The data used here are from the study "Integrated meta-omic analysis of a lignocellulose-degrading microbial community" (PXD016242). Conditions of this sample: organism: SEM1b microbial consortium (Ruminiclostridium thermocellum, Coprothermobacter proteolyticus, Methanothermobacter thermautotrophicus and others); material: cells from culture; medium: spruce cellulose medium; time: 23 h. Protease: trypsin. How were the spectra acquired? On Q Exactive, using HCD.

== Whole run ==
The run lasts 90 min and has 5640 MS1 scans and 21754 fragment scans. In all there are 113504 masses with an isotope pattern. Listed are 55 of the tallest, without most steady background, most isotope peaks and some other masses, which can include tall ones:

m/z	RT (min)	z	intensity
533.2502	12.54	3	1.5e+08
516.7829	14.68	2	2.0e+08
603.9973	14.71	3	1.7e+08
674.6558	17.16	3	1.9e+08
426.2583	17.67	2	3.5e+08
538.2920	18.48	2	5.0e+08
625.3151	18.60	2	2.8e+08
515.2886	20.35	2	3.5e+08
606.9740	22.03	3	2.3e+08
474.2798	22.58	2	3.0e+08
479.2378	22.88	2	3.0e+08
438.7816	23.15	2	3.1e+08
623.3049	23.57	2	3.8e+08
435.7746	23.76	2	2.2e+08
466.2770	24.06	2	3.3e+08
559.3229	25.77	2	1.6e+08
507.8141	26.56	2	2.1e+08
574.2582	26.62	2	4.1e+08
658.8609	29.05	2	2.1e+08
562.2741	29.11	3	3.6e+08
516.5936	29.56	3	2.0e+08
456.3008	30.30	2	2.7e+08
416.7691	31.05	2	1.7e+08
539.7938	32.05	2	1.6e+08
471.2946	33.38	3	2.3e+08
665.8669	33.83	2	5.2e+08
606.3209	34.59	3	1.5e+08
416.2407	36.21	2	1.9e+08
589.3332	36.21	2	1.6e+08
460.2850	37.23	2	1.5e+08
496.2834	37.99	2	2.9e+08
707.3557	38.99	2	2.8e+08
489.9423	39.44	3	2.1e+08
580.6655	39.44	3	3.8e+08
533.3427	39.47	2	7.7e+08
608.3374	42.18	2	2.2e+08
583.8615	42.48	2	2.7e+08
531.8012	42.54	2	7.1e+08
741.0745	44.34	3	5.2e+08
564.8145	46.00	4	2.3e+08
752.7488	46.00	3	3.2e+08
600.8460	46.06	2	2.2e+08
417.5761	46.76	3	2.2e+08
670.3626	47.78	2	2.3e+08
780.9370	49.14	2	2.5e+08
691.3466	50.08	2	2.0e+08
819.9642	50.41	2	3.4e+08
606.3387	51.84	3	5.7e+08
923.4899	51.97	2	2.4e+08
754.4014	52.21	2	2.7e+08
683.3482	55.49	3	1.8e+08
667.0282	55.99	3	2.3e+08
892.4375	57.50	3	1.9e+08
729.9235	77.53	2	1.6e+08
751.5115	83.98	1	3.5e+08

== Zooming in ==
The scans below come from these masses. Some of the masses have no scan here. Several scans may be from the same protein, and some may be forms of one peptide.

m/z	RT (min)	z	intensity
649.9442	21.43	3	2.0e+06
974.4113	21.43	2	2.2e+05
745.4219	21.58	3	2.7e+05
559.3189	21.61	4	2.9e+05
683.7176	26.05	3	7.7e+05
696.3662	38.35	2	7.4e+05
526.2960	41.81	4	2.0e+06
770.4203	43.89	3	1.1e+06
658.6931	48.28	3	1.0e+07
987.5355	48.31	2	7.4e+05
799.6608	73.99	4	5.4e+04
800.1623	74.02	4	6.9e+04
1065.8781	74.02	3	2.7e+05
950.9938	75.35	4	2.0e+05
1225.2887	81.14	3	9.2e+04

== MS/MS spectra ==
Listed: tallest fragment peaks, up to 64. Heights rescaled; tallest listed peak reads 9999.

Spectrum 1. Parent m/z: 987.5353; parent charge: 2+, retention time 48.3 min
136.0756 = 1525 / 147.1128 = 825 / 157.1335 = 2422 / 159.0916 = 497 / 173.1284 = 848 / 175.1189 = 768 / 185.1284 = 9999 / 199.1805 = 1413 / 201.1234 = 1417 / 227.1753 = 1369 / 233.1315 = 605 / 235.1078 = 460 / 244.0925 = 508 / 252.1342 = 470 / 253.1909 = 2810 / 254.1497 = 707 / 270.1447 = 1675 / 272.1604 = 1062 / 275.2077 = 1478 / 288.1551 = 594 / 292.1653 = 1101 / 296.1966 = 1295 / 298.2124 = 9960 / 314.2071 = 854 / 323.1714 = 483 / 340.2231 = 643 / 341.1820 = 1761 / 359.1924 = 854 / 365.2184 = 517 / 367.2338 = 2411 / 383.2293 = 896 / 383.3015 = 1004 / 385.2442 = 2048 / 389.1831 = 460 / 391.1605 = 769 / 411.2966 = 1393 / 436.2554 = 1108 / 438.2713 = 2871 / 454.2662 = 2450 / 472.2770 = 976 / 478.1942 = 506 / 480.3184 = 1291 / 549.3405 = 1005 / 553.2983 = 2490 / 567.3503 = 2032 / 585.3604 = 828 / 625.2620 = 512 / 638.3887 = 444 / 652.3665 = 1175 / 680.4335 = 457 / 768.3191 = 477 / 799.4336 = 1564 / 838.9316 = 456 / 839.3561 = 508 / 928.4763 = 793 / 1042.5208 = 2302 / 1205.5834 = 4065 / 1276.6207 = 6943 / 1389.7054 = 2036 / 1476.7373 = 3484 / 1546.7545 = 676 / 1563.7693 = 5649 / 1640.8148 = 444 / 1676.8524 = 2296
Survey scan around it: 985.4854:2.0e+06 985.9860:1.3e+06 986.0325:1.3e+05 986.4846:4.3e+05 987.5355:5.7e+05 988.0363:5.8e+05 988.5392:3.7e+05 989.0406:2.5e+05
Top candidate: IAILSSIAYNEFVDYKK (99%)
Source protein: Homoserine dehydrogenase (Cthe_1376, A3DF79, Acetivibrio thermocellus)
Interpreted peaks: 136.08 is imm. Y | 147.11 is y1 | 157.13 is a2 | 173.13 is internal LS-CO | 185.13 is b2 | 199.18 is internal IL-CO | 201.12 is internal LS | 227.18 is internal IL | 235.11 is internal AY | 244.09 is internal NE | 254.15 is internal SIA-H2O | 270.14 is internal LSS-H2O | 272.16 is internal SIA | 275.21 is y2 | 288.16 is internal LSS | 292.17 is internal YK | 296.20 is internal ILS-H2O | 298.21 is b3 | 314.21 is internal ILS | 359.19 is internal SSIA | 383.30 is a4 | 385.24 is internal AILS | 391.16 is internal NEF | 411.30 is b4 | 438.27 is y3 | 478.19 is internal AYNE | 480.32 is b5-H2O | 553.30 is y4 | 567.35 is b6-H2O | 585.36 is b6 | 652.37 is y5 | 680.43 is b7-H2O | 799.43 is y6 | 838.93 is y14^2+ | 928.48 is y7 | 1042.52 is y8 | 1205.58 is y9 | 1276.62 is y10 | 1389.71 is y11 | 1476.74 is y12 | 1546.75 is y13-NH3 | 1563.77 is y13 | 1676.85 is y14

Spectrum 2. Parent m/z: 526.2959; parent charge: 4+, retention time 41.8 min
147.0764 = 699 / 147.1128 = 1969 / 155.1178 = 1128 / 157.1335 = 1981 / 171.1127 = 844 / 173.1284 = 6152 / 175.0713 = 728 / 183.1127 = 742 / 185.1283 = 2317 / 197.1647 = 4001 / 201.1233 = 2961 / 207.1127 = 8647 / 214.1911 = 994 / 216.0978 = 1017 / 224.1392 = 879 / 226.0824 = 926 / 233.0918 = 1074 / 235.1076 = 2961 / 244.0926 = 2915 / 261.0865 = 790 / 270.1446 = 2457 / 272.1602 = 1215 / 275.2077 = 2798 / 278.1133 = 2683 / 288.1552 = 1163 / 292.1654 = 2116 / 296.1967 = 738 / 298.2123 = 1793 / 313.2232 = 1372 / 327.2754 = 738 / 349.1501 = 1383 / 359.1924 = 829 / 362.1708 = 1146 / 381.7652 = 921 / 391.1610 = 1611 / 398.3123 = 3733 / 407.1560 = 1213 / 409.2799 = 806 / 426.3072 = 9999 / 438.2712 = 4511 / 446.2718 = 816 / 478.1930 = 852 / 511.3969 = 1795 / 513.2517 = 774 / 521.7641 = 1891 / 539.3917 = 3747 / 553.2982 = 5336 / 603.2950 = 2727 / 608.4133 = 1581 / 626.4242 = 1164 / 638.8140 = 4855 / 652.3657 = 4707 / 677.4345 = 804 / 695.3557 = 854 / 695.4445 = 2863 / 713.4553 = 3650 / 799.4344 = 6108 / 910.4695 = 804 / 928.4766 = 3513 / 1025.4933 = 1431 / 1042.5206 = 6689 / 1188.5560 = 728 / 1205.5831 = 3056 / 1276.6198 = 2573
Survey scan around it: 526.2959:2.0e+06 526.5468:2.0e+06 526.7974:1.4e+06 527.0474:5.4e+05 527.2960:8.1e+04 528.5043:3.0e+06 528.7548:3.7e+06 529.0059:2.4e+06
Compared with scan 1, the neutral mass is about 128.10 Da heavier. Recurring here: scan 1's y3, y4, y5, y6, y7, y8, y9 and y10. Moved by the same mass: that scan's b2 to 313.22 (b3 here), b3 to 426.31 (b4 here), b4 to 539.39 (b5 here), b6 to 713.46 (b7 here).
Top candidate: KIAILSSIAYNEFVDYKK (99%)
Source protein: Homoserine dehydrogenase (Cthe_1376, A3DF79, Acetivibrio thermocellus)
Interpreted peaks: 147.08 is internal SS-CO | 147.11 is y1 | 157.13 is internal IA-CO | 173.13 is internal LS-CO | 175.07 is internal SS | 183.11 is internal LS-H2O | 185.13 is internal IA | 201.12 is internal LS | 207.11 is internal AY-CO | 214.19 is a2 | 216.10 is internal NE-CO | 226.08 is internal NE-H2O | 235.11 is internal AY | 244.09 is internal NE | 270.14 is internal LSS-H2O | 272.16 is internal SIA | 275.21 is y2 | 278.11 is internal YN | 288.16 is internal LSS | 292.17 is internal YK | 296.20 is b3-NH3 | 298.21 is internal IAI | 313.22 is b3 | 349.15 is internal AYN | 359.19 is internal SSIA | 362.17 is internal FVD | 391.16 is internal NEF | 398.31 is a4 | 407.16 is internal YNE | 409.28 is b4-NH3 | 426.31 is b4 | 438.27 is y3 | 478.19 is internal AYNE | 511.40 is a5 | 513.25 is y8-NH3^2+ | 521.76 is y8^2+ | 539.39 is b5 | 553.30 is y4 | 603.30 is y9^2+ | 608.41 is b6-H2O | 626.42 is b6 | 638.81 is y10^2+ | 652.37 is y5 | 695.36 is y11^2+ | 695.44 is b7-H2O | 713.46 is b7 | 799.43 is y6 | 910.47 is y7-H2O | 928.48 is y7 | 1025.49 is y8-NH3 | 1042.52 is y8 | 1188.56 is y9-NH3 | 1205.58 is y9 | 1276.62 is y10

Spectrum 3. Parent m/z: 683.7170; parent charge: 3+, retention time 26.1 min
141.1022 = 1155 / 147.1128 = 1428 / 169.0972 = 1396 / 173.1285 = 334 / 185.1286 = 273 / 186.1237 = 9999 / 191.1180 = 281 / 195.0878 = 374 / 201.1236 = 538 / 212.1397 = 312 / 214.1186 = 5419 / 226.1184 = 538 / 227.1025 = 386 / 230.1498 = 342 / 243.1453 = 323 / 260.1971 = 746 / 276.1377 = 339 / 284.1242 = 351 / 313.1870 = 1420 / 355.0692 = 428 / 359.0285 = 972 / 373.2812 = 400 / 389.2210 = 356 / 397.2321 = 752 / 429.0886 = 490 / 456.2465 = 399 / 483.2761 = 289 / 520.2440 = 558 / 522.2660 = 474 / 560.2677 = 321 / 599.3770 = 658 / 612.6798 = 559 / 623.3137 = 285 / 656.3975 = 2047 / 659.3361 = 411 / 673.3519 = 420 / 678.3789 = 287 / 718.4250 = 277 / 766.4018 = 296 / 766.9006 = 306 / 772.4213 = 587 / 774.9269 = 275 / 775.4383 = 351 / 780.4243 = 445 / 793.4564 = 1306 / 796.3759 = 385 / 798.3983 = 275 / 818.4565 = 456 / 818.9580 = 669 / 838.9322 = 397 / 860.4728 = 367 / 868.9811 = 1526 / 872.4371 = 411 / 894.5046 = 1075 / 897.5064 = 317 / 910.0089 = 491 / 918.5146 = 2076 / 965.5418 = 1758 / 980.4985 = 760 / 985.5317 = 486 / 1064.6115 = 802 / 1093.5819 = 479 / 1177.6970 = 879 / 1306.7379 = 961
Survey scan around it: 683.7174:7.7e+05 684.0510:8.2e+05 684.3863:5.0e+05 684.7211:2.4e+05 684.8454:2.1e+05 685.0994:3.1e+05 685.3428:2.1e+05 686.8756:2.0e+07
Top candidate: NVVTSNKELVATHGPELLK (99%)
Source protein: Homoserine dehydrogenase (Cthe_1376, A3DF79, Acetivibrio thermocellus)
Interpreted peaks: 147.11 is y1 | 173.13 is internal VT-CO | 186.12 is a2 | 195.09 is internal HG | 201.12 is internal VT | 214.12 is b2 | 227.10 is internal PE | 243.15 is internal NK | 260.20 is y2 | 284.12 is internal GPE | 313.19 is b3 | 373.28 is y3 | 397.23 is y7^2+ | 483.28 is y9^2+ | 599.38 is y5 | 612.68 is y17^3+ | 656.40 is y6 | 793.46 is y7 | 818.46 is y15^2+ | 818.96 is y15^2+ isotope | 838.93 is b16^2+ | 860.47 is y16-NH3^2+ | 868.98 is y16^2+ | 894.50 is y8 | 910.01 is y17-NH3^2+ | 918.51 is y17^2+ | 965.54 is y9 | 985.53 is b9 | 1064.61 is y10 | 1177.70 is y11 | 1306.74 is y12

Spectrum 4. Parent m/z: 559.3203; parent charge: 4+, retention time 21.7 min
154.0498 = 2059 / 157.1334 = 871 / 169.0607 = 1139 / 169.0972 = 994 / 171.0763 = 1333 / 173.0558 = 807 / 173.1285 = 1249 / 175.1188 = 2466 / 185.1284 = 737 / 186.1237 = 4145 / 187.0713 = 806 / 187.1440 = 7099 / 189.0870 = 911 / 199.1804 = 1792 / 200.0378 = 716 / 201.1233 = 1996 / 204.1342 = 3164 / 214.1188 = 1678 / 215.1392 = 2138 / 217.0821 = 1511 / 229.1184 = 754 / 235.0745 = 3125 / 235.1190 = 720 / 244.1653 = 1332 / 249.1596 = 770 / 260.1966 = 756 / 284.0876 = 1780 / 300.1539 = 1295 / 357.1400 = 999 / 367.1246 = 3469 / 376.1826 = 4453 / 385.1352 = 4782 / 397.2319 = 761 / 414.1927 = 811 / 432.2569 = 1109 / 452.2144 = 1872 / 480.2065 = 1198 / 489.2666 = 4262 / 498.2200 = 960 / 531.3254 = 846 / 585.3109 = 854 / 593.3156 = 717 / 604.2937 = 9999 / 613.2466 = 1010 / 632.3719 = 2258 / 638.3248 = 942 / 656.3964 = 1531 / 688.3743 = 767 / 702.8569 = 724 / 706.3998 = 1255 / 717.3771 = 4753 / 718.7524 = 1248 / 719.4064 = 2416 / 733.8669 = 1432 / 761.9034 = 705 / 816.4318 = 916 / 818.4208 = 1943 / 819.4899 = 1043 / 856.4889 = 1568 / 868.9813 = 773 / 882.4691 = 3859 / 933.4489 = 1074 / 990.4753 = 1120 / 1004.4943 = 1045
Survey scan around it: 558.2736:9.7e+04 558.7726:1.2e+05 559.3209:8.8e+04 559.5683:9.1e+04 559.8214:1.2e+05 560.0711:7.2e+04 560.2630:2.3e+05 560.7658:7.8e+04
Relative to scan 3, this peptide measures about 185.12 Da heavier. The peaks in common include that scan's y2, y6, y7^2+ and y16^2+.
Top candidate: GKNVVTSNKELVATHGPELLK (90%)
Source protein: Homoserine dehydrogenase (Cthe_1376, A3DF79, Acetivibrio thermocellus)
Interpreted peaks: 169.10 is b2-NH3 | 186.12 is b2 | 187.14 is y3^2+ | 260.20 is y2 | 397.23 is y7^2+ | 656.40 is y6 | 868.98 is y16^2+

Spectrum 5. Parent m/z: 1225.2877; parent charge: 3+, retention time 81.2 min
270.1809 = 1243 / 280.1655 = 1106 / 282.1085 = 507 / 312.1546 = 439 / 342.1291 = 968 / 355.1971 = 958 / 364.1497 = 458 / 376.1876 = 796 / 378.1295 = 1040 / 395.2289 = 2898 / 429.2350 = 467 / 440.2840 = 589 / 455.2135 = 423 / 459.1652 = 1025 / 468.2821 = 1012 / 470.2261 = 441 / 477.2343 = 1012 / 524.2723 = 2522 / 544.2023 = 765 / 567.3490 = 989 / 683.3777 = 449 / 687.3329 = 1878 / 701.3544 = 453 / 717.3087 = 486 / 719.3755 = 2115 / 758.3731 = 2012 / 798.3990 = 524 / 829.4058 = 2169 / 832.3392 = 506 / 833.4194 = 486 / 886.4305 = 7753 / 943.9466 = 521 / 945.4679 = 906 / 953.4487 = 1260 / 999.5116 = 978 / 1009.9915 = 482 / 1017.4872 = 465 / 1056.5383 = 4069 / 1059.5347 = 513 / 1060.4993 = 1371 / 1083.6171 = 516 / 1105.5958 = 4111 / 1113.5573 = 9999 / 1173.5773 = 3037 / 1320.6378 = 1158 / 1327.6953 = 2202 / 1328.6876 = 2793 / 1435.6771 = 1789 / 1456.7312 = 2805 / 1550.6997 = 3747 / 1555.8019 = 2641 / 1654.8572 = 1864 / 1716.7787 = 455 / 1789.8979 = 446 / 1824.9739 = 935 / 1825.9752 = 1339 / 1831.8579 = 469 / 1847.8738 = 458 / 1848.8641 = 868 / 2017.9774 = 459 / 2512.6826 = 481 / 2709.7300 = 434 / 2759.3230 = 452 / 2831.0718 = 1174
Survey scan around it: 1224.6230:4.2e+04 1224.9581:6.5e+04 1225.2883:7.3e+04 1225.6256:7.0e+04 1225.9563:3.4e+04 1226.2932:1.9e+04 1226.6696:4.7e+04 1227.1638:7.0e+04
Top candidate: DLFTKNPDEIFDDPSIGIVVETIGGIGAAYEFTK as its M+2 isotope (99%)
Source protein: Homoserine dehydrogenase (Cthe_1376, A3DF79, Acetivibrio thermocellus)
Interpreted peaks: 270.18 is internal GIV | 342.13 is internal PDE | 355.20 is internal PSIG | 364.15 is internal AYE | 376.19 is b3 | 378.13 is internal FDD | 395.23 is y3 | 429.24 is internal VVET | 455.21 is internal PDEI | 468.28 is internal PSIGI | 477.23 is b4 | 524.27 is y4 | 567.35 is internal PSIGIV | 687.33 is y5 | 701.35 is b6-H2O | 717.31 is internal PDEIFD | 719.38 is b6 | 758.37 is y6 | 829.41 is y7 | 886.43 is y8 | 943.95 is b17-H2O^2+ | 999.51 is y9 | 1056.54 is y10 | 1060.50 is b9 | 1113.56 is y11 | 1173.58 is b10 | 1320.64 is b11 | 1327.70 is y13 | 1328.69 is y13 isotope | 1435.68 is b12 | 1456.73 is y14 | 1550.70 is b13 | 1555.80 is y15 | 1654.86 is y16 | 1716.78 is b15-H2O | 1824.97 is y18 | 1825.98 is y18 isotope | 1847.87 is b16 | 1848.86 is b16 isotope | 2017.98 is b18

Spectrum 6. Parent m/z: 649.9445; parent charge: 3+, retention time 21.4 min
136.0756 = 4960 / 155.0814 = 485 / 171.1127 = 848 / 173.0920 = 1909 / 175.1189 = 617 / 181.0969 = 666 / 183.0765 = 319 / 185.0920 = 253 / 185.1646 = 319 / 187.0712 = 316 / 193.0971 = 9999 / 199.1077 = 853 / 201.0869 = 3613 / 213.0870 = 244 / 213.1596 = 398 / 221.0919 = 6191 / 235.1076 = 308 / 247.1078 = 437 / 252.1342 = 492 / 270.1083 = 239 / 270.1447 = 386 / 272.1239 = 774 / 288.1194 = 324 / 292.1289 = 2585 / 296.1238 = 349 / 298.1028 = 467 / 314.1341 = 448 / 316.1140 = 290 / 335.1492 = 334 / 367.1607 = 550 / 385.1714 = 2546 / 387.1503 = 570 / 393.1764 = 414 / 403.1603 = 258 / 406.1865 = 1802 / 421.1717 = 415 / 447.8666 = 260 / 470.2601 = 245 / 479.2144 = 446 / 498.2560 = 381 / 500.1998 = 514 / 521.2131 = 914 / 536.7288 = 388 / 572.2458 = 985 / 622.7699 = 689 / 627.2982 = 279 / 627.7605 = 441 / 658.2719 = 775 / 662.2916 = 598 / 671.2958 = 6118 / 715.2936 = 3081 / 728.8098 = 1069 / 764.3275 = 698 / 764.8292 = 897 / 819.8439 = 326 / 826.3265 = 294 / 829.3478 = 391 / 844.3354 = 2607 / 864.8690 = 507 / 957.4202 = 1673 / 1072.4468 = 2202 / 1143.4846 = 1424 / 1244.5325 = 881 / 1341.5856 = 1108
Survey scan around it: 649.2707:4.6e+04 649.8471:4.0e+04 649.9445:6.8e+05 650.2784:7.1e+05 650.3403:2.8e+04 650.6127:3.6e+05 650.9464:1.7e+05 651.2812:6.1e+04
Top candidate: GYAEADPTADIEGHDAC(cam)R (99%)
Source protein: Homoserine dehydrogenase (Cthe_1376, A3DF79, Acetivibrio thermocellus)
Interpreted peaks: 136.08 is imm. Y | 155.08 is internal TA-H2O | 171.11 is internal PT-CO | 173.09 is internal TA | 175.12 is y1 | 181.10 is internal PT-H2O | 183.08 is internal AE-H2O | 185.09 is internal DP-CO | 187.07 is internal AD | 193.10 is a2 | 199.11 is internal PT | 201.09 is internal AE | 213.09 is internal DP | 221.09 is b2 | 235.11 is internal YA | 252.13 is internal PTA-H2O | 270.11 is internal TAD-H2O | 270.14 is internal PTA | 272.12 is internal AEA | 288.12 is internal TAD | 292.13 is b3 | 296.12 is internal DPT-H2O | 298.10 is internal EAD-H2O | 314.13 is internal DPT | 316.11 is internal EAD | 335.15 is y2 | 385.17 is internal ADPT | 387.15 is internal AEAD | 393.18 is a4 | 403.16 is b4-H2O | 406.19 is y3 | 421.17 is b4 | 479.21 is y8^2+ | 498.26 is internal PTADI | 521.21 is y4 | 536.73 is y9^2+ | 572.25 is y10^2+ | 622.77 is y11^2+ | 627.30 is internal PTADIE | 658.27 is y5 | 662.29 is y12-H2O^2+ | 671.30 is y12^2+ | 715.29 is y6 | 728.81 is y13^2+ | 764.33 is y14^2+ | 764.83 is y14^2+ isotope | 819.84 is y15-H2O^2+ | 826.33 is y7-H2O | 844.34 is y7 | 957.42 is y8 | 1072.45 is y9 | 1143.48 is y10 | 1244.53 is y11 | 1341.59 is y12

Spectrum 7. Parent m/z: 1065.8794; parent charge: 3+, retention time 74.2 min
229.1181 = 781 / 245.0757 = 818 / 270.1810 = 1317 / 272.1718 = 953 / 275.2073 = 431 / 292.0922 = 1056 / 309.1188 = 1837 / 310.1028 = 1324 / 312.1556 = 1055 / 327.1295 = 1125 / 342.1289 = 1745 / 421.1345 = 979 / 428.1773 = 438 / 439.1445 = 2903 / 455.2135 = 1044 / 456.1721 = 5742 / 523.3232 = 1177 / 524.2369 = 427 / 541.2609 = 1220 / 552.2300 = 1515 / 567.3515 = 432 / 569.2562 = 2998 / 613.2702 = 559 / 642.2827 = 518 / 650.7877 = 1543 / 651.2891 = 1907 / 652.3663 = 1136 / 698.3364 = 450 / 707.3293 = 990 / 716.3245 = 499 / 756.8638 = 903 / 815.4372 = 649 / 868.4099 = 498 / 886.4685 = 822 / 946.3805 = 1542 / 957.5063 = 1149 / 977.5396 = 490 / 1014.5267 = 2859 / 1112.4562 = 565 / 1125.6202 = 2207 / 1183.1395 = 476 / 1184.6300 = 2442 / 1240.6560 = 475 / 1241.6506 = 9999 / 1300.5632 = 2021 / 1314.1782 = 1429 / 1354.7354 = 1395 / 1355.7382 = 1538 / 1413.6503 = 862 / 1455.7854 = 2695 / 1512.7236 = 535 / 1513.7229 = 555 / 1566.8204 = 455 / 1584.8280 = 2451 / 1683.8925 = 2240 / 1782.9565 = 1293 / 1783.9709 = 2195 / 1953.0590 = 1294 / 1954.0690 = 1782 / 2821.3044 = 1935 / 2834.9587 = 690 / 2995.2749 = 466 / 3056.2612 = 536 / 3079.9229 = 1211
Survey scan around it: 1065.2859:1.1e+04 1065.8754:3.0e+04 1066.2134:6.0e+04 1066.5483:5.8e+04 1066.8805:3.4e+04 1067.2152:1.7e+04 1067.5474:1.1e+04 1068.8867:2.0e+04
Top candidate: NPDEIFDDPSIGIVVETIGGIGAAYEFTKK (99%)
Source protein: Homoserine dehydrogenase (Cthe_1376, A3DF79, Acetivibrio thermocellus)
Interpreted peaks: 229.12 is internal VE | 245.08 is internal DE | 270.18 is internal GIV | 275.21 is y2 | 309.12 is b3-H2O | 310.10 is b3-NH3 | 327.13 is b3 | 342.13 is internal PDE | 428.18 is a4 | 439.14 is b4-NH3 | 455.21 is internal PDEI | 456.17 is b4 | 523.32 is y4 | 541.26 is a5 | 552.23 is b5-NH3 | 567.35 is internal PSIGIV | 569.26 is b5 | 652.37 is y5 | 716.32 is b6 | 815.44 is y6 | 886.47 is y7 | 946.38 is b8 | 957.51 is y8 | 1014.53 is y9 | 1112.46 is b10-H2O | 1125.62 is y22^2+ | 1183.14 is y23^2+ | 1184.63 is y11 | 1240.66 is y24^2+ | 1241.65 is y12 | 1300.56 is b12 | 1314.18 is y25^2+ | 1354.74 is y13 | 1355.74 is y13 isotope | 1413.65 is b13 | 1455.79 is y14 | 1512.72 is b14 | 1513.72 is b14 isotope | 1566.82 is y15-H2O | 1584.83 is y15 | 1683.89 is y16 | 1782.96 is y17 | 1783.97 is y17 isotope | 1953.06 is y19 | 1954.07 is y19 isotope

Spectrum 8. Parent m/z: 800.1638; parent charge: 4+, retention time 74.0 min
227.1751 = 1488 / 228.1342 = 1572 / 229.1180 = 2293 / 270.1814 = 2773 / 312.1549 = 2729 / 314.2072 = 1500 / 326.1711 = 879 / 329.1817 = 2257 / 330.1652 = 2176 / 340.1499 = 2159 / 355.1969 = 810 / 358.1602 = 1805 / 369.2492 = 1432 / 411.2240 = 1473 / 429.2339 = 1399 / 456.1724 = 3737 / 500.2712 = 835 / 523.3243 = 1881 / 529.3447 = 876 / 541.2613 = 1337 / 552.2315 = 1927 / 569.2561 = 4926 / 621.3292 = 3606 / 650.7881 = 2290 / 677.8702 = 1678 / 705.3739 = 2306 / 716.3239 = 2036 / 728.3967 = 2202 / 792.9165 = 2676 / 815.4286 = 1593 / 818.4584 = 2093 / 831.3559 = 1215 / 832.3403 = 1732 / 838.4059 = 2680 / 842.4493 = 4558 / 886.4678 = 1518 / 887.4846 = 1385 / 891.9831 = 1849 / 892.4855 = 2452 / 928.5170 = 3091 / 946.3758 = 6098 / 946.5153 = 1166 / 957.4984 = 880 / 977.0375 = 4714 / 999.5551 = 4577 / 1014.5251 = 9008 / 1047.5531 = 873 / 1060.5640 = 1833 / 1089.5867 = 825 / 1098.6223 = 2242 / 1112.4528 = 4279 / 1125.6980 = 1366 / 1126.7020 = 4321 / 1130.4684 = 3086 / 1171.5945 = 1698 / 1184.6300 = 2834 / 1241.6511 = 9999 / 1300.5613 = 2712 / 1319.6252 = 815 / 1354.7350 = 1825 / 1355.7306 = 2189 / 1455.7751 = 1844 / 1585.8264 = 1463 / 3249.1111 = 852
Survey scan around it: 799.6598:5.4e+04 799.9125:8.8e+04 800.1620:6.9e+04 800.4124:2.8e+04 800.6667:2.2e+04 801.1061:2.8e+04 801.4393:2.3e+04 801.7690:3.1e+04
Top candidate: NPDEIFDDPSIGIVVETIGGIGAAYEFTKK as its M+2 isotope (98%)
Source protein: Homoserine dehydrogenase (Cthe_1376, A3DF79, Acetivibrio thermocellus)
Interpreted peaks: 228.13 is internal IGG | 229.12 is internal VE | 270.18 is internal GIV | 312.15 is internal VET-H2O | 329.18 is internal TIGG | 330.17 is internal VET | 340.15 is internal DEI-H2O | 355.20 is internal PSIG | 358.16 is internal DEI | 369.25 is internal GIVV | 429.23 is internal VVET | 456.17 is b4 | 523.32 is y4 | 541.26 is a5 | 552.23 is b5-NH3 | 569.26 is b5 | 621.33 is y12^2+ | 677.87 is y13^2+ | 716.32 is b6 | 728.40 is y14^2+ | 792.92 is y15^2+ | 815.43 is y6 | 831.36 is b7 | 842.45 is y16^2+ | 886.47 is y7 | 891.98 is y17^2+ | 892.49 is y17^2+ isotope | 946.38 is b8 | 957.50 is y8 | 977.04 is y19^2+ | 1014.53 is y9 | 1112.45 is b10-H2O | 1130.47 is b10 | 1184.63 is y11 | 1241.65 is y12 | 1300.56 is b12 | 1354.74 is y13 | 1355.73 is y13 isotope | 1455.78 is y14

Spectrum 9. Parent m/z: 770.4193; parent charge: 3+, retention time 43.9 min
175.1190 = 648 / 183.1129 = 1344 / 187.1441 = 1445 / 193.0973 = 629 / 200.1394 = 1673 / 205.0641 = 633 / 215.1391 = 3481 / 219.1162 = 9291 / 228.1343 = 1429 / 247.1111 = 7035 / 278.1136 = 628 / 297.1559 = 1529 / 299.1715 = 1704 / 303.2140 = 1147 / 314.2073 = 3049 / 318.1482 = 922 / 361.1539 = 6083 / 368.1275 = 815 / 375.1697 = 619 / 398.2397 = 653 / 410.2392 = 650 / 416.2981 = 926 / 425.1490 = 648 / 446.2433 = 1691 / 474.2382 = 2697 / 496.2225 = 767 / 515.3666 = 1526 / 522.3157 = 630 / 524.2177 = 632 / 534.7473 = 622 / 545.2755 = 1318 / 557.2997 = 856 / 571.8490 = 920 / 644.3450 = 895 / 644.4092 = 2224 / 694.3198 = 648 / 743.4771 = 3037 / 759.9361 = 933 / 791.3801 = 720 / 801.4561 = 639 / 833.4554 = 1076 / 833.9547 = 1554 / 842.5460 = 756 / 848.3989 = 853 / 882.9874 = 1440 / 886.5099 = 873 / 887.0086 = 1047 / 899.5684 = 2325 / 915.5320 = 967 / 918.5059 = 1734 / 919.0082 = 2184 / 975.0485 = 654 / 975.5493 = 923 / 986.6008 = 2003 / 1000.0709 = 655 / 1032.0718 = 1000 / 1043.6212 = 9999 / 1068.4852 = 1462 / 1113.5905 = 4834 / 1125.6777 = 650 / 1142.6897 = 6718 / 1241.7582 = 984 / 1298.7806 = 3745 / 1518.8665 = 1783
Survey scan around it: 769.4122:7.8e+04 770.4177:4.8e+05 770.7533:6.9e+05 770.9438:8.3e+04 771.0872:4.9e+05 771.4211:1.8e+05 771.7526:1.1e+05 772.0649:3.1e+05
Top candidate: M(ox)VNIAVM(ox)GYGVVGSGVVEVIRK (99%)
Source protein: Homoserine dehydrogenase (Cthe_1376, A3DF79, Acetivibrio thermocellus)
Interpreted peaks: 183.11 is b2-CH4SO | 200.14 is y3-NH3^2+ | 205.06 is internal M(ox)G | 219.12 is a2 | 228.13 is internal NI | 247.11 is b2 | 278.11 is internal GYG | 297.16 is b3-CH4SO | 299.17 is internal NIA | 303.21 is y2 | 318.15 is internal AVM(ox) | 361.15 is b3 | 368.13 is internal M(ox)GY | 375.17 is internal AVM(ox)G | 398.24 is internal VNIA | 410.24 is b4-CH4SO | 416.30 is y3 | 425.15 is internal M(ox)GYG | 446.24 is a4 | 474.24 is b4 | 515.37 is y4 | 522.32 is y10^2+ | 545.28 is b5 | 571.85 is y11^2+ | 644.35 is b6 | 644.41 is y5 | 743.48 is y6 | 759.94 is y15^2+ | 791.38 is b7 | 801.46 is y16-CH4SO^2+ | 833.46 is y16^2+ | 833.95 is y16^2+ isotope | 842.55 is y7 | 848.40 is b8 | 882.99 is y17^2+ | 886.51 is y18-CH4SO^2+ | 887.01 is y18-CH4SO^2+ isotope | 899.57 is y8 | 918.51 is y18^2+ | 919.01 is y18^2+ isotope | 975.05 is y19^2+ | 975.55 is y19^2+ isotope | 986.60 is y9 | 1000.07 is y20-CH4SO^2+ | 1032.07 is y20^2+ | 1043.62 is y10 | 1068.49 is b10 | 1142.69 is y11 | 1241.76 is y12 | 1298.78 is y13 | 1518.87 is y15

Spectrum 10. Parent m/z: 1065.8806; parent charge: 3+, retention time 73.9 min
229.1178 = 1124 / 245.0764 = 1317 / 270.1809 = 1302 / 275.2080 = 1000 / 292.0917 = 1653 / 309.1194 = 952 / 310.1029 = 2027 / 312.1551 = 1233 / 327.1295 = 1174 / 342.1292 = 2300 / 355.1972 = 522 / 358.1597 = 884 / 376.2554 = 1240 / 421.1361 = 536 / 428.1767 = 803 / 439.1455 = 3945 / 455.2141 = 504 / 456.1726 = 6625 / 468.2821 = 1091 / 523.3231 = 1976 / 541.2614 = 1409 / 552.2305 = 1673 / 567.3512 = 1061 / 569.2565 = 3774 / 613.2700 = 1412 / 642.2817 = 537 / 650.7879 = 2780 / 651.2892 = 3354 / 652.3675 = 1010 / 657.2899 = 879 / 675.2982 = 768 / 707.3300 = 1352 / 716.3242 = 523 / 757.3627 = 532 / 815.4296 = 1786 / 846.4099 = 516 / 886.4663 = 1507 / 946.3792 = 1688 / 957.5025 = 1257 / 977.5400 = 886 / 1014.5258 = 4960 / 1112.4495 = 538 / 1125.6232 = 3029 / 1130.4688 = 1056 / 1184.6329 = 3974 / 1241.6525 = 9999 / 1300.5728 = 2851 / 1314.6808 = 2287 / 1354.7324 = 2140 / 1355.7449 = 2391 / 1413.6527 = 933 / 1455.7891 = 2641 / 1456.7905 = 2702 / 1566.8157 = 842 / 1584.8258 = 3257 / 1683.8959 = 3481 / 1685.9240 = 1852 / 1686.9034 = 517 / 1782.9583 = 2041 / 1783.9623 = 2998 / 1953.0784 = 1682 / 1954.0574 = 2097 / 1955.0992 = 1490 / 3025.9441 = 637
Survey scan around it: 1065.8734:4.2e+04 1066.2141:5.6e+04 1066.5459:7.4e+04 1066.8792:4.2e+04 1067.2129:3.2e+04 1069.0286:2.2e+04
The same precursor as scan 7 and at about the same time. Shared peaks include scan 7's y12, y13, y14, y15, y16, y17, y19 and y22^2+.
Top candidate: NPDEIFDDPSIGIVVETIGGIGAAYEFTKK (99%)
Source protein: Homoserine dehydrogenase (Cthe_1376, A3DF79, Acetivibrio thermocellus)
Interpreted peaks: 229.12 is internal VE | 245.08 is internal DE | 270.18 is internal GIV | 275.21 is y2 | 309.12 is b3-H2O | 310.10 is b3-NH3 | 327.13 is b3 | 342.13 is internal PDE | 355.20 is internal PSIG | 358.16 is internal DEI | 376.26 is y3 | 428.18 is a4 | 439.15 is b4-NH3 | 455.21 is internal PDEI | 456.17 is b4 | 468.28 is internal PSIGI | 523.32 is y4 | 541.26 is a5 | 552.23 is b5-NH3 | 567.35 is internal PSIGIV | 569.26 is b5 | 652.37 is y5 | 716.32 is b6 | 815.43 is y6 | 886.47 is y7 | 946.38 is b8 | 957.50 is y8 | 1014.53 is y9 | 1112.45 is b10-H2O | 1125.62 is y22^2+ | 1130.47 is b10 | 1184.63 is y11 | 1241.65 is y12 | 1300.57 is b12 | 1354.73 is y13 | 1355.74 is y13 isotope | 1413.65 is b13 | 1455.79 is y14 | 1456.79 is y14 isotope | 1566.82 is y15-H2O | 1584.83 is y15 | 1683.90 is y16 | 1782.96 is y17 | 1783.96 is y17 isotope | 1953.08 is y19

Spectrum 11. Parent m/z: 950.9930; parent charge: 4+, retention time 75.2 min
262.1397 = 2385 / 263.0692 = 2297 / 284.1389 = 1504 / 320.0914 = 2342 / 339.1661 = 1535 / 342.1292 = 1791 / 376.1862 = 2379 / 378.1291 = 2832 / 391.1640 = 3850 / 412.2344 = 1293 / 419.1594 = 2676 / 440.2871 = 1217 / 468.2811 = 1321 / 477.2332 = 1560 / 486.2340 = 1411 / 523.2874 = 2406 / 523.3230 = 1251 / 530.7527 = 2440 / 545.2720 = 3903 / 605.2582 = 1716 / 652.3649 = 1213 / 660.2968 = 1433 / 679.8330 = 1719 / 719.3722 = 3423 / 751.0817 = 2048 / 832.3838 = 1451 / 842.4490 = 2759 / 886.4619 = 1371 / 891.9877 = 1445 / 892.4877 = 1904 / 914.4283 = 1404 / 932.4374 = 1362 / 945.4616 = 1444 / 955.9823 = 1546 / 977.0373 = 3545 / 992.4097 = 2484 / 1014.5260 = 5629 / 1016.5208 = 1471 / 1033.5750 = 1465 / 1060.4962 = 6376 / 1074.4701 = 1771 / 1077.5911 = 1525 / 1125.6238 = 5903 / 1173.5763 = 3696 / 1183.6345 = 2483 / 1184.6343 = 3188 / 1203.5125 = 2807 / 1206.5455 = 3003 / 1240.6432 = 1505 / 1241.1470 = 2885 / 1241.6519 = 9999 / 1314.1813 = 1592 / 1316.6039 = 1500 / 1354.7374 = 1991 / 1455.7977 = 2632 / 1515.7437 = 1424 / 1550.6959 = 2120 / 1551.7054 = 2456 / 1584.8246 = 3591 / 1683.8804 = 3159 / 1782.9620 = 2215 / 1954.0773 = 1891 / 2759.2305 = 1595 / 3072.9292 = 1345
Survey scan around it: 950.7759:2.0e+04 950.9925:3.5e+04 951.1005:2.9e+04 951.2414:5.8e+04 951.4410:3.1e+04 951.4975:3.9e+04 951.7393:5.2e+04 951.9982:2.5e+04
Top candidate: DLFTKNPDEIFDDPSIGIVVETIGGIGAAYEFTKK as its M+1 isotope (99%)
Source protein: Homoserine dehydrogenase (Cthe_1376, A3DF79, Acetivibrio thermocellus)
Interpreted peaks: 342.13 is internal PDE | 376.19 is b3 | 378.13 is internal FDD | 468.28 is internal PSIGI | 477.23 is b4 | 523.32 is y4 | 530.75 is b9^2+ | 652.36 is y5 | 719.37 is b6 | 842.45 is y16^2+ | 886.46 is y7 | 891.99 is y17^2+ | 892.49 is y17^2+ isotope | 914.43 is b8-NH3 | 977.04 is y19^2+ | 1014.53 is y9 | 1033.58 is y20^2+ | 1060.50 is b9 | 1125.62 is y22^2+ | 1173.58 is b10 | 1184.63 is y11 | 1240.64 is y24^2+ | 1241.15 is y24^2+ isotope | 1241.65 is y12 | 1314.18 is y25^2+ | 1354.74 is y13 | 1455.80 is y14 | 1550.70 is b13 | 1551.71 is b13 isotope | 1584.82 is y15 | 1683.88 is y16 | 1782.96 is y17

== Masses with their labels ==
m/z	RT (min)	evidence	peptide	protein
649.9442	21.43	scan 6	GYAEADPTADIEGHDAC(cam)R	Homoserine dehydrogenase (A3DF79)
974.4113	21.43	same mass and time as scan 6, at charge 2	GYAEADPTADIEGHDAC(cam)R	Homoserine dehydrogenase (A3DF79)
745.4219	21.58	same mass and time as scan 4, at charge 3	GKNVVTSNKELVATHGPELLK	Homoserine dehydrogenase (A3DF79)
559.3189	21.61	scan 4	GKNVVTSNKELVATHGPELLK	Homoserine dehydrogenase (A3DF79)
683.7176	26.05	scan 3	NVVTSNKELVATHGPELLK	Homoserine dehydrogenase (A3DF79)
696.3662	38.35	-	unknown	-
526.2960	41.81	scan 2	KIAILSSIAYNEFVDYKK	Homoserine dehydrogenase (A3DF79)
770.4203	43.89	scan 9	M(ox)VNIAVM(ox)GYGVVGSGVVEVIRK	Homoserine dehydrogenase (A3DF79)
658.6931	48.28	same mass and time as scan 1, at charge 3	IAILSSIAYNEFVDYKK	Homoserine dehydrogenase (A3DF79)
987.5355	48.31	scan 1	IAILSSIAYNEFVDYKK	Homoserine dehydrogenase (A3DF79)
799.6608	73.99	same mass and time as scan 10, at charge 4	NPDEIFDDPSIGIVVETIGGIGAAYEFTKK	Homoserine dehydrogenase (A3DF79)
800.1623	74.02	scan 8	NPDEIFDDPSIGIVVETIGGIGAAYEFTKK as its M+2 isotope	Homoserine dehydrogenase (A3DF79)
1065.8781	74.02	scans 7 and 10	NPDEIFDDPSIGIVVETIGGIGAAYEFTKK	Homoserine dehydrogenase (A3DF79)
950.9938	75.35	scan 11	DLFTKNPDEIFDDPSIGIVVETIGGIGAAYEFTKK as its M+1 isotope	Homoserine dehydrogenase (A3DF79)
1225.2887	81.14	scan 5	DLFTKNPDEIFDDPSIGIVVETIGGIGAAYEFTK as its M+2 isotope	Homoserine dehydrogenase (A3DF79)

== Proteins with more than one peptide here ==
- Scans 1, 2, 3, 4, 5, 6, 7, 8, 9, 10 and 11: 9 peptides of Homoserine dehydrogenase (Cthe_1376, A3DF79, Acetivibrio thermocellus). These scans cover residues 1-22, 53-87, 92-112 and 182-217 of its 415 residues.